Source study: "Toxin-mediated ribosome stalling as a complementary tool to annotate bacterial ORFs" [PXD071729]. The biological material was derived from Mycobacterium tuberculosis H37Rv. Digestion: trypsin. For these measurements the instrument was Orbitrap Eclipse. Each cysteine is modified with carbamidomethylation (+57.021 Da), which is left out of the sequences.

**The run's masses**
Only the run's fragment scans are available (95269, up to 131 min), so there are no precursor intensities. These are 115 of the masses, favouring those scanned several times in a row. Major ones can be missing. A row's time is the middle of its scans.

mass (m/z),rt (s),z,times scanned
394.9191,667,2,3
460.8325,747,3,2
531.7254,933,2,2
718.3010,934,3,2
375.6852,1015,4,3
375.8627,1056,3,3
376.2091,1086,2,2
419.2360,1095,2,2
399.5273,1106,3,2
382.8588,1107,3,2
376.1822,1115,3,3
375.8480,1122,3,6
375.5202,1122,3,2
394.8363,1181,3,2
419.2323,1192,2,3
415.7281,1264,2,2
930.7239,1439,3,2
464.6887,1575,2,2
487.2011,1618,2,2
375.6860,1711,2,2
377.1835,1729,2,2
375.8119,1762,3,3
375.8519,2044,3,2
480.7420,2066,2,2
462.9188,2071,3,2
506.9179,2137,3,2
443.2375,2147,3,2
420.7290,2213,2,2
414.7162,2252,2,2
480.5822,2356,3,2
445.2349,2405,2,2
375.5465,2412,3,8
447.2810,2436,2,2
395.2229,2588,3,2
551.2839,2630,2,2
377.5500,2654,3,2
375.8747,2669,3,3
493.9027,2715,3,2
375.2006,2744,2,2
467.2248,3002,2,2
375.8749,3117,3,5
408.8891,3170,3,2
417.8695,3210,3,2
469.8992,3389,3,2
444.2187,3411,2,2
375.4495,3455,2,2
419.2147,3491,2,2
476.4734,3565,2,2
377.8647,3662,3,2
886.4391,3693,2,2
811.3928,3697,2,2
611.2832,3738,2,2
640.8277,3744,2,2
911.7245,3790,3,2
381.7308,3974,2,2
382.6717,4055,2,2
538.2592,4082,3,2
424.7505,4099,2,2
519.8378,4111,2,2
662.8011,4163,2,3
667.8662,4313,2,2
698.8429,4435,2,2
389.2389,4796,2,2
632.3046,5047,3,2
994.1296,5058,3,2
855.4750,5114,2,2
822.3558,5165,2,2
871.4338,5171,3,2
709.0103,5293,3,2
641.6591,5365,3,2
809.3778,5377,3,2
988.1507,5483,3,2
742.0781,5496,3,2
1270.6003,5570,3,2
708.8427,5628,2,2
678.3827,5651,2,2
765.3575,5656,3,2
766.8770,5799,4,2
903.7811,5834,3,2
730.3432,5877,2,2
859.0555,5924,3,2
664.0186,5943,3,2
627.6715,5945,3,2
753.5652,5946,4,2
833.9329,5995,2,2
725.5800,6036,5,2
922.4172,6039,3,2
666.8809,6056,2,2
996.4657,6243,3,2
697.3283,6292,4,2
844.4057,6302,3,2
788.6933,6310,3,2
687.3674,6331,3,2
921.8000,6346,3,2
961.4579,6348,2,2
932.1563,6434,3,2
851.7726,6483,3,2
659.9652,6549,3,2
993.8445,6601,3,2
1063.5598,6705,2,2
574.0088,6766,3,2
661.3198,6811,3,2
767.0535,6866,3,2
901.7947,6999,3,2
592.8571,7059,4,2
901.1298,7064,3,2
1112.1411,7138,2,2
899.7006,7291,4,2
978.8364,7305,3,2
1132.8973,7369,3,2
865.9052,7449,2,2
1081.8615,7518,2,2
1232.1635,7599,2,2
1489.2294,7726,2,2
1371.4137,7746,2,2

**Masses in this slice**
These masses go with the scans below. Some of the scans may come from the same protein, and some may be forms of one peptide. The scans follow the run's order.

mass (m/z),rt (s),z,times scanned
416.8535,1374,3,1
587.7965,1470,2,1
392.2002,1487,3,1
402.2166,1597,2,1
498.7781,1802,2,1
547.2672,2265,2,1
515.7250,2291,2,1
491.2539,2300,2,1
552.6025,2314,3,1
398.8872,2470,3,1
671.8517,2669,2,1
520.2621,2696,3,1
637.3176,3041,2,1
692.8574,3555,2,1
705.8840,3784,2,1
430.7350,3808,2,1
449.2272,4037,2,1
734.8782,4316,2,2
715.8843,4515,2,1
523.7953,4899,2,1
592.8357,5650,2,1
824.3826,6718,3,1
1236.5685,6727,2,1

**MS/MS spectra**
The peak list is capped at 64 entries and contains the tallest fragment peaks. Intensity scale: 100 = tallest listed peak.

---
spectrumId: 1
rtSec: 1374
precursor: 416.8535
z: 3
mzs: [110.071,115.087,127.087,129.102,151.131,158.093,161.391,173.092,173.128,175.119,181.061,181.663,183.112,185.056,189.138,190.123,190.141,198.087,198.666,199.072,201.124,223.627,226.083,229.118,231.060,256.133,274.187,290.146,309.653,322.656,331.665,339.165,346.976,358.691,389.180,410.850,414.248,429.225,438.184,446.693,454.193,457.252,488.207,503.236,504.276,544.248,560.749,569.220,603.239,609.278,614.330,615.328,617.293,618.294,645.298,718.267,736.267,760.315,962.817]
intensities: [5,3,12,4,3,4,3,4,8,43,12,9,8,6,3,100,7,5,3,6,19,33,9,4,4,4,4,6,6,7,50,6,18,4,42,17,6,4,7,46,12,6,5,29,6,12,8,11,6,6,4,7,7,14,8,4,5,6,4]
Labelled peaks: 175.119 (y1), 290.146 (y2), 223.627 (y3++), 331.665 (y5++), 389.180 (y6++), 446.693 (y7++), 503.236 (y8++), 560.749 (y9++), 158.093 (y1-NH3), 429.225 (y3-NH3), 544.248 (y4-NH3), 645.298 (y5-NH3), 322.656 (y5-H2O++), 760.315 (y6-NH3), 438.184 (y7-NH3++), 226.083 (b2-H2O), 339.165 (b3-H2O), 454.193 (b4-H2O), 569.220 (b5-H2O), 410.850 (prec-H2O+++), 201.124 (internal DL-CO), 229.118 (internal DL), 231.060 (internal DD), 488.207 (internal DTDR)
Best candidate: QDLDDTDRDR
Confidence in the match: 99%
From: Serine/threonine-protein kinase PknB (pknB, P9WI81)

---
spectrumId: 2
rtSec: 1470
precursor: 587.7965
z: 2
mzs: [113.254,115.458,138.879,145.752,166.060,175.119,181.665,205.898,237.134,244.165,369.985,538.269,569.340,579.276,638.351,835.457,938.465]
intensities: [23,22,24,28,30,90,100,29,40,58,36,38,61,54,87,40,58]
Labelled peaks: 244.165 (y2), 638.351 (y6), 938.465 (y9), 538.269 (y10++), 237.134 (b2), 579.276 (prec-NH3++)
Best candidate: VHNGEPPEAPK
Confidence in the match: 90%
From: Serine/threonine-protein kinase PknB (pknB, P9WI81)

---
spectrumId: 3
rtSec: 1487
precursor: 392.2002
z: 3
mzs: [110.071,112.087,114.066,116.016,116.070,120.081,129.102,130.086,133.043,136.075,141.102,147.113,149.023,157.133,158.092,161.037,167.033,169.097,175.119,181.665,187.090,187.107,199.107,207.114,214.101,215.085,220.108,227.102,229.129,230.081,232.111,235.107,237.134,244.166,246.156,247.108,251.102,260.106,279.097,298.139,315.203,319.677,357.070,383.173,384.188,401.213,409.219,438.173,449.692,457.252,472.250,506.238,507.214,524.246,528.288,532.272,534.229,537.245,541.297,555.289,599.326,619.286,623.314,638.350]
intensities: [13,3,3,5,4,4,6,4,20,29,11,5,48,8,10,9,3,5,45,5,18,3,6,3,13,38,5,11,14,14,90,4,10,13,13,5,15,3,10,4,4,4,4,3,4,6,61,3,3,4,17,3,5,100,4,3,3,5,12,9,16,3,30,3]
Same neutral mass as scan 2, in a different charge state and at about the same time. Shared peaks include that scan's b2, y2 and y6.
Labelled peaks: 147.113 (y1), 244.166 (y2), 315.203 (y3), 541.297 (y5), 638.350 (y6), 319.677 (y6++), 237.134 (b2), 537.245 (b5), 129.102 (y1-H2O), 130.086 (y1-NH3), 110.071 (imm H)
Best candidate: VHNGEPPEAPK
Confidence in the match: 90%
From: Serine/threonine-protein kinase PknB (pknB, P9WI81)

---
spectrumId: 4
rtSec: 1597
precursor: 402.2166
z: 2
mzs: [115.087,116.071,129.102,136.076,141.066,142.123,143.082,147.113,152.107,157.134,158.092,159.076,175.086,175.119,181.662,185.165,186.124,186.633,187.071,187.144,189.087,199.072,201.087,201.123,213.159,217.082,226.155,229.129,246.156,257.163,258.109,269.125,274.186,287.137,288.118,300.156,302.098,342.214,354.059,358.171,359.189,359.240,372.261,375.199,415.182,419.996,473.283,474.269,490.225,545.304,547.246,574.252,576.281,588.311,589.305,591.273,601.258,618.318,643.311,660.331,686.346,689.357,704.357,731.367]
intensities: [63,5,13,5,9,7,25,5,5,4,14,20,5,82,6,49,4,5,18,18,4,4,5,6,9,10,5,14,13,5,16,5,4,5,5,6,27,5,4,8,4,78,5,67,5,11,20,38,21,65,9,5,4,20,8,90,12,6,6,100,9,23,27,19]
Labelled peaks: 175.119 (y1), 375.199 (y3), 490.225 (y4), 591.273 (y5), 704.357 (y6), 213.159 (b2), 158.092 (y1-NH3), 287.137 (y2-NH3), 358.171 (y3-NH3), 574.252 (y5-NH3), 686.346 (y6-H2O), 185.165 (a2), 288.118 (internal TDA)
Best candidate: VLTDAER
Confidence in the match: 90%
From: Serine/threonine-protein kinase PknB (pknB, P9WI81)
Another precursor seems to contribute: AADADLAR/2 at m/z 401.71, with 143.082 (b2), 246.156 (y2), 258.109 (b3), 359.240 (y3), 474.269 (y4), 545.304 (y5), 660.331 (y6), 731.367 (y7)

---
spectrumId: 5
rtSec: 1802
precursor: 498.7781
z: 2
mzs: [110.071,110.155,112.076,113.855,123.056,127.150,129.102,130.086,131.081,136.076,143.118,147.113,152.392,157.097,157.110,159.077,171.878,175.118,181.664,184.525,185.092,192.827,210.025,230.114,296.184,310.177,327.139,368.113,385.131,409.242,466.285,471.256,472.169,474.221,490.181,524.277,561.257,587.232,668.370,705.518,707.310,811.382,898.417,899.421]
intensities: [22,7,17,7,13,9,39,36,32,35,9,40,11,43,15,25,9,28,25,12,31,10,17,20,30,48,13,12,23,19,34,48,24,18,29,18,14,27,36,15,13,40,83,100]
Labelled peaks: 147.113 (y1), 668.370 (y6), 159.077 (b2), 230.114 (b3), 471.256 (b6), 129.102 (y1-H2O), 130.086 (y1-NH3), 131.081 (a2), 110.071 (imm H)
Best candidate: SAAVAAHIEK
Confidence in the match: 65%
From: Uncharacterized protein (DSJ38_09040, A0A0T9G3B9), if the peptide is right

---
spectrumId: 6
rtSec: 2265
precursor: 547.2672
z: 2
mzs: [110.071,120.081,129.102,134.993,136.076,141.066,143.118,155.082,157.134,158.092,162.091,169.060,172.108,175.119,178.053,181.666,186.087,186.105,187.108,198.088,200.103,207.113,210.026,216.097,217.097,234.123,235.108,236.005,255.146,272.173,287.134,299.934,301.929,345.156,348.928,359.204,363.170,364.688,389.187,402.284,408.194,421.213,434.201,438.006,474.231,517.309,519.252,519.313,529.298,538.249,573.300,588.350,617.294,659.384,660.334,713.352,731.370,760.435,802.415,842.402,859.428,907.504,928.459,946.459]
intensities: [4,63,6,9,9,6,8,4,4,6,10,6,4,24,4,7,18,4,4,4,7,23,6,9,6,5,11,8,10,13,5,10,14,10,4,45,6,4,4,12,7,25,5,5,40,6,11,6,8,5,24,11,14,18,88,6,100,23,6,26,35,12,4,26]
Labelled peaks: 175.119 (y1), 272.173 (y2), 359.204 (y3), 474.231 (y4), 573.300 (y5), 660.334 (y6), 731.370 (y7), 859.428 (y8), 946.459 (y9), 235.108 (b2), 363.170 (b3), 434.201 (b4), 158.092 (y1-NH3), 255.146 (y2-NH3), 713.352 (y7-H2O), 842.402 (y8-NH3), 421.213 (y8-H2O++), 217.097 (b2-H2O), 345.156 (b3-H2O), 207.113 (a2), 172.108 (internal QA-CO), 187.108 (internal SV), 198.088 (internal SQ-H2O), 200.103 (internal QA), 216.097 (internal SQ), 287.134 (internal SQA), 120.081 (imm F)
Best candidate: FSQASVDSPR
Confidence in the match: 99%
From: Serine/threonine-protein kinase PknB (pknB, P9WI81)

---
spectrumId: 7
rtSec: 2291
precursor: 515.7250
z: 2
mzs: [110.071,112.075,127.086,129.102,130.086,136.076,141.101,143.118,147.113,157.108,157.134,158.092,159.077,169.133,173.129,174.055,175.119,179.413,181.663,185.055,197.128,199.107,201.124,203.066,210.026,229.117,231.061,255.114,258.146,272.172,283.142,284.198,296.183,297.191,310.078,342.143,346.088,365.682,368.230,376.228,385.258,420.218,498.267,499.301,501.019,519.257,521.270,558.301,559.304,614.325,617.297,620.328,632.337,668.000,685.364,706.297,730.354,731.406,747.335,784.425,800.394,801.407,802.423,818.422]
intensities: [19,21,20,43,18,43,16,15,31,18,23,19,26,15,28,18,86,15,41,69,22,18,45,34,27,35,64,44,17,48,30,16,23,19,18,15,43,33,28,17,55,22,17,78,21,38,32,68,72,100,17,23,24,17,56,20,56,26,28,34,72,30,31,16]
Labelled peaks: 175.119 (y1), 385.258 (y3), 499.301 (y4), 614.325 (y5), 685.364 (y6), 800.394 (y7), 231.061 (b2), 346.088 (b3), 157.108 (y1-H2O), 158.092 (y1-NH3), 368.230 (y3-NH3), 203.066 (a2)
Best candidate: DDDADNPLR
Confidence in the match: 99%
From: Medium/long-chain-fatty-acid--CoA ligase FadD17 (fadD1, P72007)

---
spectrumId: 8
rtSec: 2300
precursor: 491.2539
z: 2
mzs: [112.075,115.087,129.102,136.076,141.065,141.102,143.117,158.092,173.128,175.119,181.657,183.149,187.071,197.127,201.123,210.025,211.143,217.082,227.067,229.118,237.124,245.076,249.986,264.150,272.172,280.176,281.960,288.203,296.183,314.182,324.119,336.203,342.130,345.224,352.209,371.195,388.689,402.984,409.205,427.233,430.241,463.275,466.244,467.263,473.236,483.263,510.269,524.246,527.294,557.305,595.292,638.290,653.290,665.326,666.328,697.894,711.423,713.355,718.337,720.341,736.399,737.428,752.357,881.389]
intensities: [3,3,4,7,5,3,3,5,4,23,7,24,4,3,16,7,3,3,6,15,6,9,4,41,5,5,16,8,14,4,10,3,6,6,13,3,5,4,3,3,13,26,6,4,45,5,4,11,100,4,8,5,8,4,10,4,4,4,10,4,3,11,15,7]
Labelled peaks: 175.119 (y1), 430.241 (y4), 527.294 (y5), 264.150 (y5++), 737.428 (y7), 245.076 (b2), 342.130 (b3), 158.092 (y1-NH3), 510.269 (y5-NH3), 227.067 (b2-H2O), 324.119 (b3-H2O), 718.337 (b7-H2O), 217.082 (a2)
Best candidate: EDPIPPSAR
Confidence in the match: 99%
From: Serine/threonine-protein kinase PknB (pknB, P9WI81)

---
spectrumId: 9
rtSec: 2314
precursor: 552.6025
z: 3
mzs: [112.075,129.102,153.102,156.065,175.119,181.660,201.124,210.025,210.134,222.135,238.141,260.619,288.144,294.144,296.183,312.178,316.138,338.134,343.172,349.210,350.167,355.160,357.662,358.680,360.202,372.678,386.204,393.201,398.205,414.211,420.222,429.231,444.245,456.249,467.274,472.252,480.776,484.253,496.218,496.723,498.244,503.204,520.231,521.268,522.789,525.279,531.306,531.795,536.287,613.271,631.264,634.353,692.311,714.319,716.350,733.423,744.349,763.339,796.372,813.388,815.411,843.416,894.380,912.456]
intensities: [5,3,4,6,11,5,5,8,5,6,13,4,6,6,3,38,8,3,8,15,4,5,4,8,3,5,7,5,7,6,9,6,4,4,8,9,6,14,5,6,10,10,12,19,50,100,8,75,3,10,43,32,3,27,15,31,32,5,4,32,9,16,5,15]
Labelled peaks: 175.119 (y1), 312.178 (y2), 498.244 (y4), 613.271 (y5), 714.319 (y6), 357.662 (y6++), 813.388 (y7), 912.456 (y8), 343.172 (b3), 503.204 (b4), 631.264 (b5), 316.138 (b5++), 744.349 (b6), 372.678 (b6++), 843.416 (b7), 210.134 (b2-H2O), 716.350 (a6)
Best candidate: RADCQIVVTDADHR
Confidence in the match: 99%
From: Medium/long-chain-fatty-acid--CoA ligase FadD17 (fadD1, P72007)

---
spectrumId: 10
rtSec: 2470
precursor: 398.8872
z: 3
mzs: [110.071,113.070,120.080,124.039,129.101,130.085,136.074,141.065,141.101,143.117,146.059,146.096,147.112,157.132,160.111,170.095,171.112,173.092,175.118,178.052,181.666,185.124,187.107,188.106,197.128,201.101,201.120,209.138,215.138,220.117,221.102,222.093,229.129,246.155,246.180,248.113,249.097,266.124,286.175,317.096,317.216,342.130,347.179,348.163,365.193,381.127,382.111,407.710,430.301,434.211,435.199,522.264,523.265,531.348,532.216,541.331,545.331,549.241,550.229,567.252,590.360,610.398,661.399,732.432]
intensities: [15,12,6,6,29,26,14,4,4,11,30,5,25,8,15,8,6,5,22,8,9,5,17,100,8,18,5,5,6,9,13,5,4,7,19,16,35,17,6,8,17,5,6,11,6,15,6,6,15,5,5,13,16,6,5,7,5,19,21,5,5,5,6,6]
Labelled peaks: 147.112 (y1), 246.180 (y2), 317.216 (y3), 430.301 (y4), 531.348 (y5), 266.124 (b2), 365.193 (b3), 567.252 (b5), 129.101 (y1-H2O), 130.085 (y1-NH3), 248.113 (b2-H2O), 249.097 (b2-NH3), 347.179 (b3-H2O), 348.163 (b3-NH3), 434.211 (b4-H2O), 435.199 (b4-NH3), 549.241 (b5-H2O), 550.229 (b5-NH3), 286.175 (internal TIA), 110.071 (imm H)
Best candidate: QHVSDPTIAVK
Confidence in the match: 99%
From: Medium/long-chain-fatty-acid--CoA ligase FadD17 (fadD1, P72007)

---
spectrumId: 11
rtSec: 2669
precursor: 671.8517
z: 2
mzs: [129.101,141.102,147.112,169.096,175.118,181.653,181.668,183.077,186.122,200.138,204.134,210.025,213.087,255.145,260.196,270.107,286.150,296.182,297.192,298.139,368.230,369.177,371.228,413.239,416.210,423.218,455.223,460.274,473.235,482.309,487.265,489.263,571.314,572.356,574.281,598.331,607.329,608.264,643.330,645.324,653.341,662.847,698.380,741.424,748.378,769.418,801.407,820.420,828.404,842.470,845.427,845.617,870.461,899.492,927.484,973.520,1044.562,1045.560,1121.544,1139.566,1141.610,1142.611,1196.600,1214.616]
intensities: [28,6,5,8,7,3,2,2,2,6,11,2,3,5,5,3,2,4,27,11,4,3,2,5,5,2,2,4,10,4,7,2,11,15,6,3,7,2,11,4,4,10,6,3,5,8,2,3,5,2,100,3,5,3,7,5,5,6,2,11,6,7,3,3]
Labelled peaks: 147.112 (y1), 204.134 (y2), 416.210 (y4), 473.235 (y5), 574.281 (y6), 645.324 (y7), 607.329 (y12++), 286.150 (b2), 698.380 (b6), 769.418 (b7), 870.461 (b8), 927.484 (b9), 1139.566 (b11), 129.101 (y1-H2O), 186.122 (y2-H2O), 455.223 (y5-H2O), 741.424 (a7), 842.470 (a8), 899.492 (a9), 662.847 (prec-H2O++), 270.107 (internal GPD), 413.239 (internal ELGL)
Best candidate: ERELGLATGPDGK
Confidence in the match: 99%
From: Large ribosomal subunit protein uL29 (rpmC, P9WHA7)

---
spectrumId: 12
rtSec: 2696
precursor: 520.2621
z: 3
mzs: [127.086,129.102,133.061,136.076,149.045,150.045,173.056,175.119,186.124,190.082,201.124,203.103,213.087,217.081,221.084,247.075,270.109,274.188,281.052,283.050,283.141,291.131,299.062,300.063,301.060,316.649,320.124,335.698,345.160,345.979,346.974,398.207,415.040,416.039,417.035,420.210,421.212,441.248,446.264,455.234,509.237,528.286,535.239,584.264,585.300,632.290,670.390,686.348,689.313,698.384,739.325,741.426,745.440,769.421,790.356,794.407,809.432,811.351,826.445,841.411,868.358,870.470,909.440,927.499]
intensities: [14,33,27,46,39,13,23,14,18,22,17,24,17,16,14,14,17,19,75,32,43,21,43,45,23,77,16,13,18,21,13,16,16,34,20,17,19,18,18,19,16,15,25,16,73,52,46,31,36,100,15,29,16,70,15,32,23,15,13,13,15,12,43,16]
Relative to scan 11, the neutral mass is about 216.08 Da heavier. Recurring here: that scan's b6, b7, b8 and b9. Shifted by that mass: that scan's y2 to 420.210 (y4 here), y4 to 632.290 (y6 here), y5 to 689.313 (y7 here), y6 to 790.356 (y8 here).
Labelled peaks: 420.210 (y4), 535.239 (y5), 632.290 (y6), 316.649 (y6++), 689.313 (y7), 345.160 (y7++), 790.356 (y8), 585.300 (b5), 698.384 (b6), 769.421 (b7), 870.470 (b8), 927.499 (b9), 217.081 (y2-H2O), 670.390 (a6), 741.426 (a7), 270.109 (internal GPD), 398.207 (internal PDGK)
Best candidate: ERELGLATGPDGKES
Confidence in the match: 99%
From: Large ribosomal subunit protein uL29 (rpmC, P9WHA7)

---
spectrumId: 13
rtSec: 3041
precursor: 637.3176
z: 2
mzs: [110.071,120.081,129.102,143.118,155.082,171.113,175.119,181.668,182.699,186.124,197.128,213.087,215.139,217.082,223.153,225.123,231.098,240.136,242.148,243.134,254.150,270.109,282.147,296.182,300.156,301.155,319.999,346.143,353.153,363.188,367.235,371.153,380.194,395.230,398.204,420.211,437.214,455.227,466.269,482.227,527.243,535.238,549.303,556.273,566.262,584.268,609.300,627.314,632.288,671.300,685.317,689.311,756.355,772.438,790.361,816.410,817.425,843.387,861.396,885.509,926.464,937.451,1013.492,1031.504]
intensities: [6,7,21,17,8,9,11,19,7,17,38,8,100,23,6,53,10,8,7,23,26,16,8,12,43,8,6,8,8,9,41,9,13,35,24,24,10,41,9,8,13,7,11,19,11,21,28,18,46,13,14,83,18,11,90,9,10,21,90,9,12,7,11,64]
Relative to scan 12, the neutral mass is about 285.14 Da lighter. Recurring here: scan 12's y4, y5, y6, y7 and y8. Moved by the same mass: scan 12's b5 to 300.156 (b3 here).
Labelled peaks: 363.188 (y3), 420.211 (y4), 535.238 (y5), 632.288 (y6), 689.311 (y7), 790.361 (y8), 861.396 (y9), 1031.504 (y11), 243.134 (b2), 300.156 (b3), 217.082 (y2-H2O), 671.300 (y7-H2O), 843.387 (y9-H2O), 1013.492 (y11-H2O), 225.123 (b2-H2O), 282.147 (b3-H2O), 395.230 (b4-H2O), 466.269 (b5-H2O), 215.139 (a2), 143.118 (internal LG-CO), 155.082 (internal GP), 171.113 (internal LG), 186.124 (internal GK), 213.087 (internal PD), 242.148 (internal GLA), 270.109 (internal GPD), 398.204 (internal PDGK), 527.243 (internal PDGKE)
Best candidate: ELGLATGPDGKES
Confidence in the match: 99%
From: Large ribosomal subunit protein uL29 (rpmC, P9WHA7)

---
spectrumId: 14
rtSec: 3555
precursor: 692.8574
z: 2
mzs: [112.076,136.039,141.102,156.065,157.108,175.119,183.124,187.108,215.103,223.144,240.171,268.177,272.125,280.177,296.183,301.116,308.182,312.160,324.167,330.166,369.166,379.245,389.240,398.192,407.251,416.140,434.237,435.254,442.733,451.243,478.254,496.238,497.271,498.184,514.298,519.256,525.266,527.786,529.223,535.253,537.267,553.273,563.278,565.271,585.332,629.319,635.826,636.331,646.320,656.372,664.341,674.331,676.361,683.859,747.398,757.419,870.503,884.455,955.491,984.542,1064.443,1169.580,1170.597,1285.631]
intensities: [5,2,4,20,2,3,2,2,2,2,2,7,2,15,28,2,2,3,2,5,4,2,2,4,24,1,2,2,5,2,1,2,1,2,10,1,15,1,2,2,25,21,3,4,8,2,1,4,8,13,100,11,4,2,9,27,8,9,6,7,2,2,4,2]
Labelled peaks: 175.119 (y1), 514.298 (y4), 585.332 (y5), 656.372 (y6), 757.419 (y7), 870.503 (y8), 984.542 (y9), 1170.597 (y11), 1285.631 (y12), 215.103 (b2), 272.125 (b3), 157.108 (y1-H2O), 497.271 (y4-NH3), 498.184 (b5-NH3), 187.108 (a2), 683.859 (prec-H2O++)
Best candidate: VDGENLTAAPIER
Confidence in the match: 99%
From: Medium/long-chain-fatty-acid--CoA ligase FadD17 (fadD1, P72007)
Another precursor seems to contribute: LTDVAHAIETGTR/2 at m/z 692.37, with 330.166 (b3), 434.237 (y4), 563.278 (y5), 676.361 (y6), 747.398 (y7), 884.455 (y8), 955.491 (y9)

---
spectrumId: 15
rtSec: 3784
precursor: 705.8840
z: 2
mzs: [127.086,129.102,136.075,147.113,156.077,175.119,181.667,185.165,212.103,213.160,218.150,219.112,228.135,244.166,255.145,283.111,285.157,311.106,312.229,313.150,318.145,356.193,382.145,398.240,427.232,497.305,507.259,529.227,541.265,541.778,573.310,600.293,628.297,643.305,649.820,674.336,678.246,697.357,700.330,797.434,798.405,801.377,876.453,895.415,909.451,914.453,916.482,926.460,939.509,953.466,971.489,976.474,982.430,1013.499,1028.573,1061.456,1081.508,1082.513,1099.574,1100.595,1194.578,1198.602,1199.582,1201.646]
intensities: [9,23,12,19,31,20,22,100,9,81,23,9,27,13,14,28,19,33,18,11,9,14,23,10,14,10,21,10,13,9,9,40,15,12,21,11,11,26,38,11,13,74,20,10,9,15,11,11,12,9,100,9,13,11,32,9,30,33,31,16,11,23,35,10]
Labelled peaks: no ion series assigned
Best candidate: unidentified

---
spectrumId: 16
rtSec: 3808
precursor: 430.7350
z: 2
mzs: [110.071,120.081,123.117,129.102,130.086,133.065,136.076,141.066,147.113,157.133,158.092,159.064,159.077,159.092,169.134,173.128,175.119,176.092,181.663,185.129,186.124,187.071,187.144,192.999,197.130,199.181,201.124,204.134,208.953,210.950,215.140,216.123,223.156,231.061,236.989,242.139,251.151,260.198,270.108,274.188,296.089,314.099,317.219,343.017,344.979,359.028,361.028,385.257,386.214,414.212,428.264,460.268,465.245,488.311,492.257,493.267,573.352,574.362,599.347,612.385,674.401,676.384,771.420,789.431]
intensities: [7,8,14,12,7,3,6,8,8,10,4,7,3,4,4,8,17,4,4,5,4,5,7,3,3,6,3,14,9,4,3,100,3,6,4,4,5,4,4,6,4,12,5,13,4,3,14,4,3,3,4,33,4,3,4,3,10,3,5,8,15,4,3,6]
Labelled peaks: 175.119 (y1), 274.188 (y2), 460.268 (y3), 573.352 (y4), 674.401 (y5), 789.431 (y6), 187.071 (b2), 158.092 (y1-NH3), 771.420 (y6-H2O), 386.214 (y6-H2O++), 270.108 (b3-H2O), 159.077 (a2), 159.092 (imm W)
Best candidate: ADTLWVR
Confidence in the match: 99%
From: Medium/long-chain-fatty-acid--CoA ligase FadD17 (fadD1, P72007)

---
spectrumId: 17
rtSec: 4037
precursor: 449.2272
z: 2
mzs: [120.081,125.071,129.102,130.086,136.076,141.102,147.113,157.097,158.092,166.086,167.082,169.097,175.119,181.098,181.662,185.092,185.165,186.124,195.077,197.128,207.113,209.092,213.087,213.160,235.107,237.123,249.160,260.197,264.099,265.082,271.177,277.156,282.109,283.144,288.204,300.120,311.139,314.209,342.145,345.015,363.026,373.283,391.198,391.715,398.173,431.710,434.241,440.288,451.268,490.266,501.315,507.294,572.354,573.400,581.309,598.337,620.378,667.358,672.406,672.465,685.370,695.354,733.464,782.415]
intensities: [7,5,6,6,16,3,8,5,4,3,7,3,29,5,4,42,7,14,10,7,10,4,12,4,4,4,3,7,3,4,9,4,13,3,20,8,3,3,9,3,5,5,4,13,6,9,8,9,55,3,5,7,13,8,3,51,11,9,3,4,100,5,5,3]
Labelled peaks: 175.119 (y1), 288.204 (y2), 451.268 (y3), 598.337 (y4), 685.370 (y5), 782.415 (y6), 391.715 (y6++), 213.087 (b2), 300.120 (b3), 158.092 (y1-NH3), 271.177 (y2-NH3), 434.241 (y3-NH3), 581.309 (y4-NH3), 667.358 (y5-H2O), 195.077 (b2-H2O), 282.109 (b3-H2O), 185.092 (a2), 207.113 (internal SF-CO), 235.107 (internal SF), 249.160 (internal YL-CO), 277.156 (internal YL), 283.144 (internal FY-CO), 311.139 (internal FY), 398.173 (internal SFY), 120.081 (imm F), 136.076 (imm Y)
Best candidate: DPSFYLR
Confidence in the match: 99%
From: Serine/threonine-protein kinase PknB (pknB, P9WI81)

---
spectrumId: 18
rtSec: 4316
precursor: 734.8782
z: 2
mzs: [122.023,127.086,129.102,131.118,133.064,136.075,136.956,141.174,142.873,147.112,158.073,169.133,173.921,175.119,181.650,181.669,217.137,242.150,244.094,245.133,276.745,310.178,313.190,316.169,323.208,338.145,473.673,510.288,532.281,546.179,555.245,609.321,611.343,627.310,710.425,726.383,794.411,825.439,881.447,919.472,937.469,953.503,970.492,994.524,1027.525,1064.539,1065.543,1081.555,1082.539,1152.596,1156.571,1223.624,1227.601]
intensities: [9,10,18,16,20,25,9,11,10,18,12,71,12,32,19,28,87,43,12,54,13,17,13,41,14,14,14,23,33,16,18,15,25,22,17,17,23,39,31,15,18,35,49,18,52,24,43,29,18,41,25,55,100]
Labelled peaks: 175.119 (y1), 627.310 (y5), 726.383 (y6), 970.492 (y8), 1027.525 (y9), 1156.571 (y10), 1227.601 (y11), 242.150 (b2), 313.190 (b3), 136.075 (imm Y)
Best candidate: IQAEGPFVTYSTR
Confidence in the match: 99%
From: Methyltransferase type 11 domain-containing protein (Rv1597, O06593)

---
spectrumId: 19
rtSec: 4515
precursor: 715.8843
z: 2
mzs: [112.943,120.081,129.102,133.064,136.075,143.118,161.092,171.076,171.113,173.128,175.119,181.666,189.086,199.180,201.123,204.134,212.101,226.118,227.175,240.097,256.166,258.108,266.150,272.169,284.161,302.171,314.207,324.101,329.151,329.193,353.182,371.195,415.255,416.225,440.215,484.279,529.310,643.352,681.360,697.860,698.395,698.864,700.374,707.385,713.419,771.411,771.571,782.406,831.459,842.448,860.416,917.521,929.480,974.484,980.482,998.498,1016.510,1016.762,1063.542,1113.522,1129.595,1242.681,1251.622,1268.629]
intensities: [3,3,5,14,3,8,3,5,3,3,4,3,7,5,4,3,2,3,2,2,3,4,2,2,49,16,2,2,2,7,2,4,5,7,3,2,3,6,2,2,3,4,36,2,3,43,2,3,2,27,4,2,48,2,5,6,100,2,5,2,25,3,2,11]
Labelled peaks: 175.119 (y1), 272.169 (y2), 329.193 (y3), 416.225 (y4), 529.310 (y5), 643.352 (y6), 700.374 (y7), 771.411 (y8), 842.448 (y9), 929.480 (y10), 1016.510 (y11), 1129.595 (y12), 1242.681 (y13), 189.086 (b2), 302.171 (b3), 415.255 (b4), 171.076 (b2-H2O), 284.161 (b3-H2O), 484.279 (b5-H2O), 161.092 (a2), 173.128 (internal SL-CO), 199.180 (internal LL-CO), 201.123 (internal SL), 227.175 (internal LL), 314.207 (internal SLL)
Best candidate: TSLLSSAAGNLSGPR
Confidence in the match: 99%
From: Serine/threonine-protein kinase PknB (pknB, P9WI81)

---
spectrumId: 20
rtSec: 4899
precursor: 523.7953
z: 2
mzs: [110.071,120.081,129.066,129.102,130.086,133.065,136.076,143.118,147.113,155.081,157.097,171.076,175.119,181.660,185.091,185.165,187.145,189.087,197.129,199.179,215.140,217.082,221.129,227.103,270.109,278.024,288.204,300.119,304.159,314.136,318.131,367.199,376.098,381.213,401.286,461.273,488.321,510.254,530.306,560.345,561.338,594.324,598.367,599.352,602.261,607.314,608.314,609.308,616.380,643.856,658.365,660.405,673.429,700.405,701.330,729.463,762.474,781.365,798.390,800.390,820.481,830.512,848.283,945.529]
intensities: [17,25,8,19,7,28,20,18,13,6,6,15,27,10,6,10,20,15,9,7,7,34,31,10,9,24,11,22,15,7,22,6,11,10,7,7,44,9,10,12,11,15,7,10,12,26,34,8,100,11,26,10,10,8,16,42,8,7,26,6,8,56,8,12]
Labelled peaks: 175.119 (y1), 288.204 (y2), 401.286 (y3), 488.321 (y4), 616.380 (y5), 729.463 (y6), 830.512 (y7), 217.082 (b2), 318.131 (b3), 598.367 (y5-H2O), 599.352 (y5-NH3), 300.119 (b3-H2O), 189.087 (a2)
Best candidate: TDTIQSLLR
Confidence in the match: 99%
From: Medium/long-chain-fatty-acid--CoA ligase FadD17 (fadD1, P72007)
Another precursor seems to contribute: HSYDVVVIGAGGAGLR/3 at m/z 524.28, with 530.306 (y6), 602.261 (b5), 658.365 (y8), 701.330 (b6), 800.390 (b7)

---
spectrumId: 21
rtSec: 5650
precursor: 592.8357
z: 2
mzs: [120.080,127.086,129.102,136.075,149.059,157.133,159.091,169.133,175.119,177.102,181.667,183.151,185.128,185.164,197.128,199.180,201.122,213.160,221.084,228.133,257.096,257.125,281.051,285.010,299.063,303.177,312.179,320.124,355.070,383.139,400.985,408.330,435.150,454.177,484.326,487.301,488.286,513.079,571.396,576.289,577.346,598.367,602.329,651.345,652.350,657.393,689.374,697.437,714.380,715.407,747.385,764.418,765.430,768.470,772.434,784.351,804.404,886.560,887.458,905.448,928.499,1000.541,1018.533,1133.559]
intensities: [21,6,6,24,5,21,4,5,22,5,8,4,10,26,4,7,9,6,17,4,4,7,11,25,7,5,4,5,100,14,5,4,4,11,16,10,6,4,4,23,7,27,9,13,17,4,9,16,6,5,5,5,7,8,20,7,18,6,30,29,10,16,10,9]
Labelled peaks: 175.119 (y1), 303.177 (y3), 487.301 (y5), 602.329 (y6), 715.407 (y7), 772.434 (y8), 887.458 (y9), 1000.541 (y10), 185.128 (b2), 157.133 (a2)
Best candidate: ALLDGLDLAGAR
Confidence in the match: 99%
From: Medium/long-chain-fatty-acid--CoA ligase FadD17 (fadD1, P72007)

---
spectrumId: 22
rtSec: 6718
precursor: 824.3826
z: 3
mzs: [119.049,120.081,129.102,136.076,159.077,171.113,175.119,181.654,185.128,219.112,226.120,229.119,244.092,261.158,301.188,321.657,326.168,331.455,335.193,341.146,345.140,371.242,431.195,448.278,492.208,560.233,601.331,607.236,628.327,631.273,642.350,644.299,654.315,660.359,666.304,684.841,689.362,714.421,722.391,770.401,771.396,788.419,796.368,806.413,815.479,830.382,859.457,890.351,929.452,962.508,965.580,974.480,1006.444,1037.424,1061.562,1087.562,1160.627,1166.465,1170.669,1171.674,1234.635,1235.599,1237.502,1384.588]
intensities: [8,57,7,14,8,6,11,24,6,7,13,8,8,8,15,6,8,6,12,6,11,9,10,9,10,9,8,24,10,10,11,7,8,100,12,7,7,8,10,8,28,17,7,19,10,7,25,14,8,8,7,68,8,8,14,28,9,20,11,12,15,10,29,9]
Labelled peaks: 335.193 (y3), 448.278 (y4), 660.359 (y6), 788.419 (y7), 859.457 (y8), 974.480 (y9), 1087.562 (y10), 1234.635 (y11), 244.092 (b3), 345.140 (b4), 492.208 (b5), 607.236 (b6), 890.351 (b9), 1037.424 (b10), 1166.465 (b11), 1237.502 (b12), 1384.588 (b13), 129.102 (y1-H2O), 642.350 (y6-H2O), 770.401 (y7-H2O), 771.396 (y7-NH3), 219.112 (internal AF), 226.120 (internal QP), 229.119 (internal LD), 261.158 (internal FL), 341.146 (internal QPD), 431.195 (internal PDAF), 560.233 (internal PDAFE), 631.273 (internal PDAFEA), 120.081 (imm F)
Best candidate: AGDTFDPDAFEAFLDAQPDLSTK
Confidence in the match: 99%
From: Medium/long-chain-fatty-acid--CoA ligase FadD17 (fadD1, P72007)

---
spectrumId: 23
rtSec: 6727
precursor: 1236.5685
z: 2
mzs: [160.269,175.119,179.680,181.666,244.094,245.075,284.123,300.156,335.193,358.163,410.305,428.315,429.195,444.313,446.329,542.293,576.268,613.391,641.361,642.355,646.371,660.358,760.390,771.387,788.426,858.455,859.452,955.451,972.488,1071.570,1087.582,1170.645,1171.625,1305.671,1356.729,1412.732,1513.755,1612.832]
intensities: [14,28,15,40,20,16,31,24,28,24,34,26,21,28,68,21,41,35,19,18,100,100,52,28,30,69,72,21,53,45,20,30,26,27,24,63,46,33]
Labelled peaks: 335.193 (y3), 660.358 (y6), 859.452 (y8), 1305.671 (y12), 244.094 (b3), 771.387 (y7-NH3), 284.123 (internal PDA), 300.156 (internal LDA)
Best candidate: AGDTFDPDAFEAFLDAQPDLSTK as its M+1 isotope
Confidence in the match: 90%
From: Medium/long-chain-fatty-acid--CoA ligase FadD17 (fadD1, P72007)

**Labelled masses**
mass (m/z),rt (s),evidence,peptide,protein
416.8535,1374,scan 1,QDLDDTDRDR,pknB
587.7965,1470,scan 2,VHNGEPPEAPK,pknB
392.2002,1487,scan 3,VHNGEPPEAPK,pknB
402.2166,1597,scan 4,VLTDAER,pknB
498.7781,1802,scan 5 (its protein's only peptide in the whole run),SAAVAAHIEK (uncertain),"Uncharacterized protein (A0A0T9G3B9), if the peptide is right (rests on one peptide)"
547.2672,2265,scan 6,FSQASVDSPR,pknB
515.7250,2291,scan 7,DDDADNPLR,fadD1
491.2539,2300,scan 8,EDPIPPSAR,pknB
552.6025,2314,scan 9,RADCQIVVTDADHR,fadD1
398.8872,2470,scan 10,QHVSDPTIAVK,fadD1
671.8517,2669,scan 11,ERELGLATGPDGK,rpmC
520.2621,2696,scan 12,ERELGLATGPDGKES,rpmC
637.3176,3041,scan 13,ELGLATGPDGKES,rpmC
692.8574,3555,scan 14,VDGENLTAAPIER,fadD1
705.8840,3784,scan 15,unassigned,-
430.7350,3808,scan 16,ADTLWVR,fadD1
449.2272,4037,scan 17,DPSFYLR,pknB
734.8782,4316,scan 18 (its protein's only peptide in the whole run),IQAEGPFVTYSTR,Methyltransferase type 11 domain-containing protein (O06593) (rests on one peptide)
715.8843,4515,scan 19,TSLLSSAAGNLSGPR,pknB
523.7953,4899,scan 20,TDTIQSLLR,fadD1
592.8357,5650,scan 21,ALLDGLDLAGAR,fadD1
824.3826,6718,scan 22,AGDTFDPDAFEAFLDAQPDLSTK,fadD1
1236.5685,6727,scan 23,AGDTFDPDAFEAFLDAQPDLSTK as its M+1 isotope,fadD1

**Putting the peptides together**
- Scans 1, 2, 3, 4, 6, 8, 17 and 19: 7 peptides of Serine/threonine-protein kinase PknB (pknB, P9WI81). These scans cover residues 49-55, 231-239, 276-308, 315-324 and 520-529 of its 626 residues.
- Scans 7, 9, 10, 14, 16, 20, 21, 22 and 23: 8 peptides of Medium/long-chain-fatty-acid--CoA ligase FadD17 (fadD1, P72007). These scans cover residues 2-21, 97-122, 259-267, 407-419, 452-474 and 509-515 of its 532 residues.
- Scans 11, 12 and 13: 3 peptides of Large ribosomal subunit protein uL29 (rpmC, P9WHA7). These scans cover residues 63-77 of its 77 residues.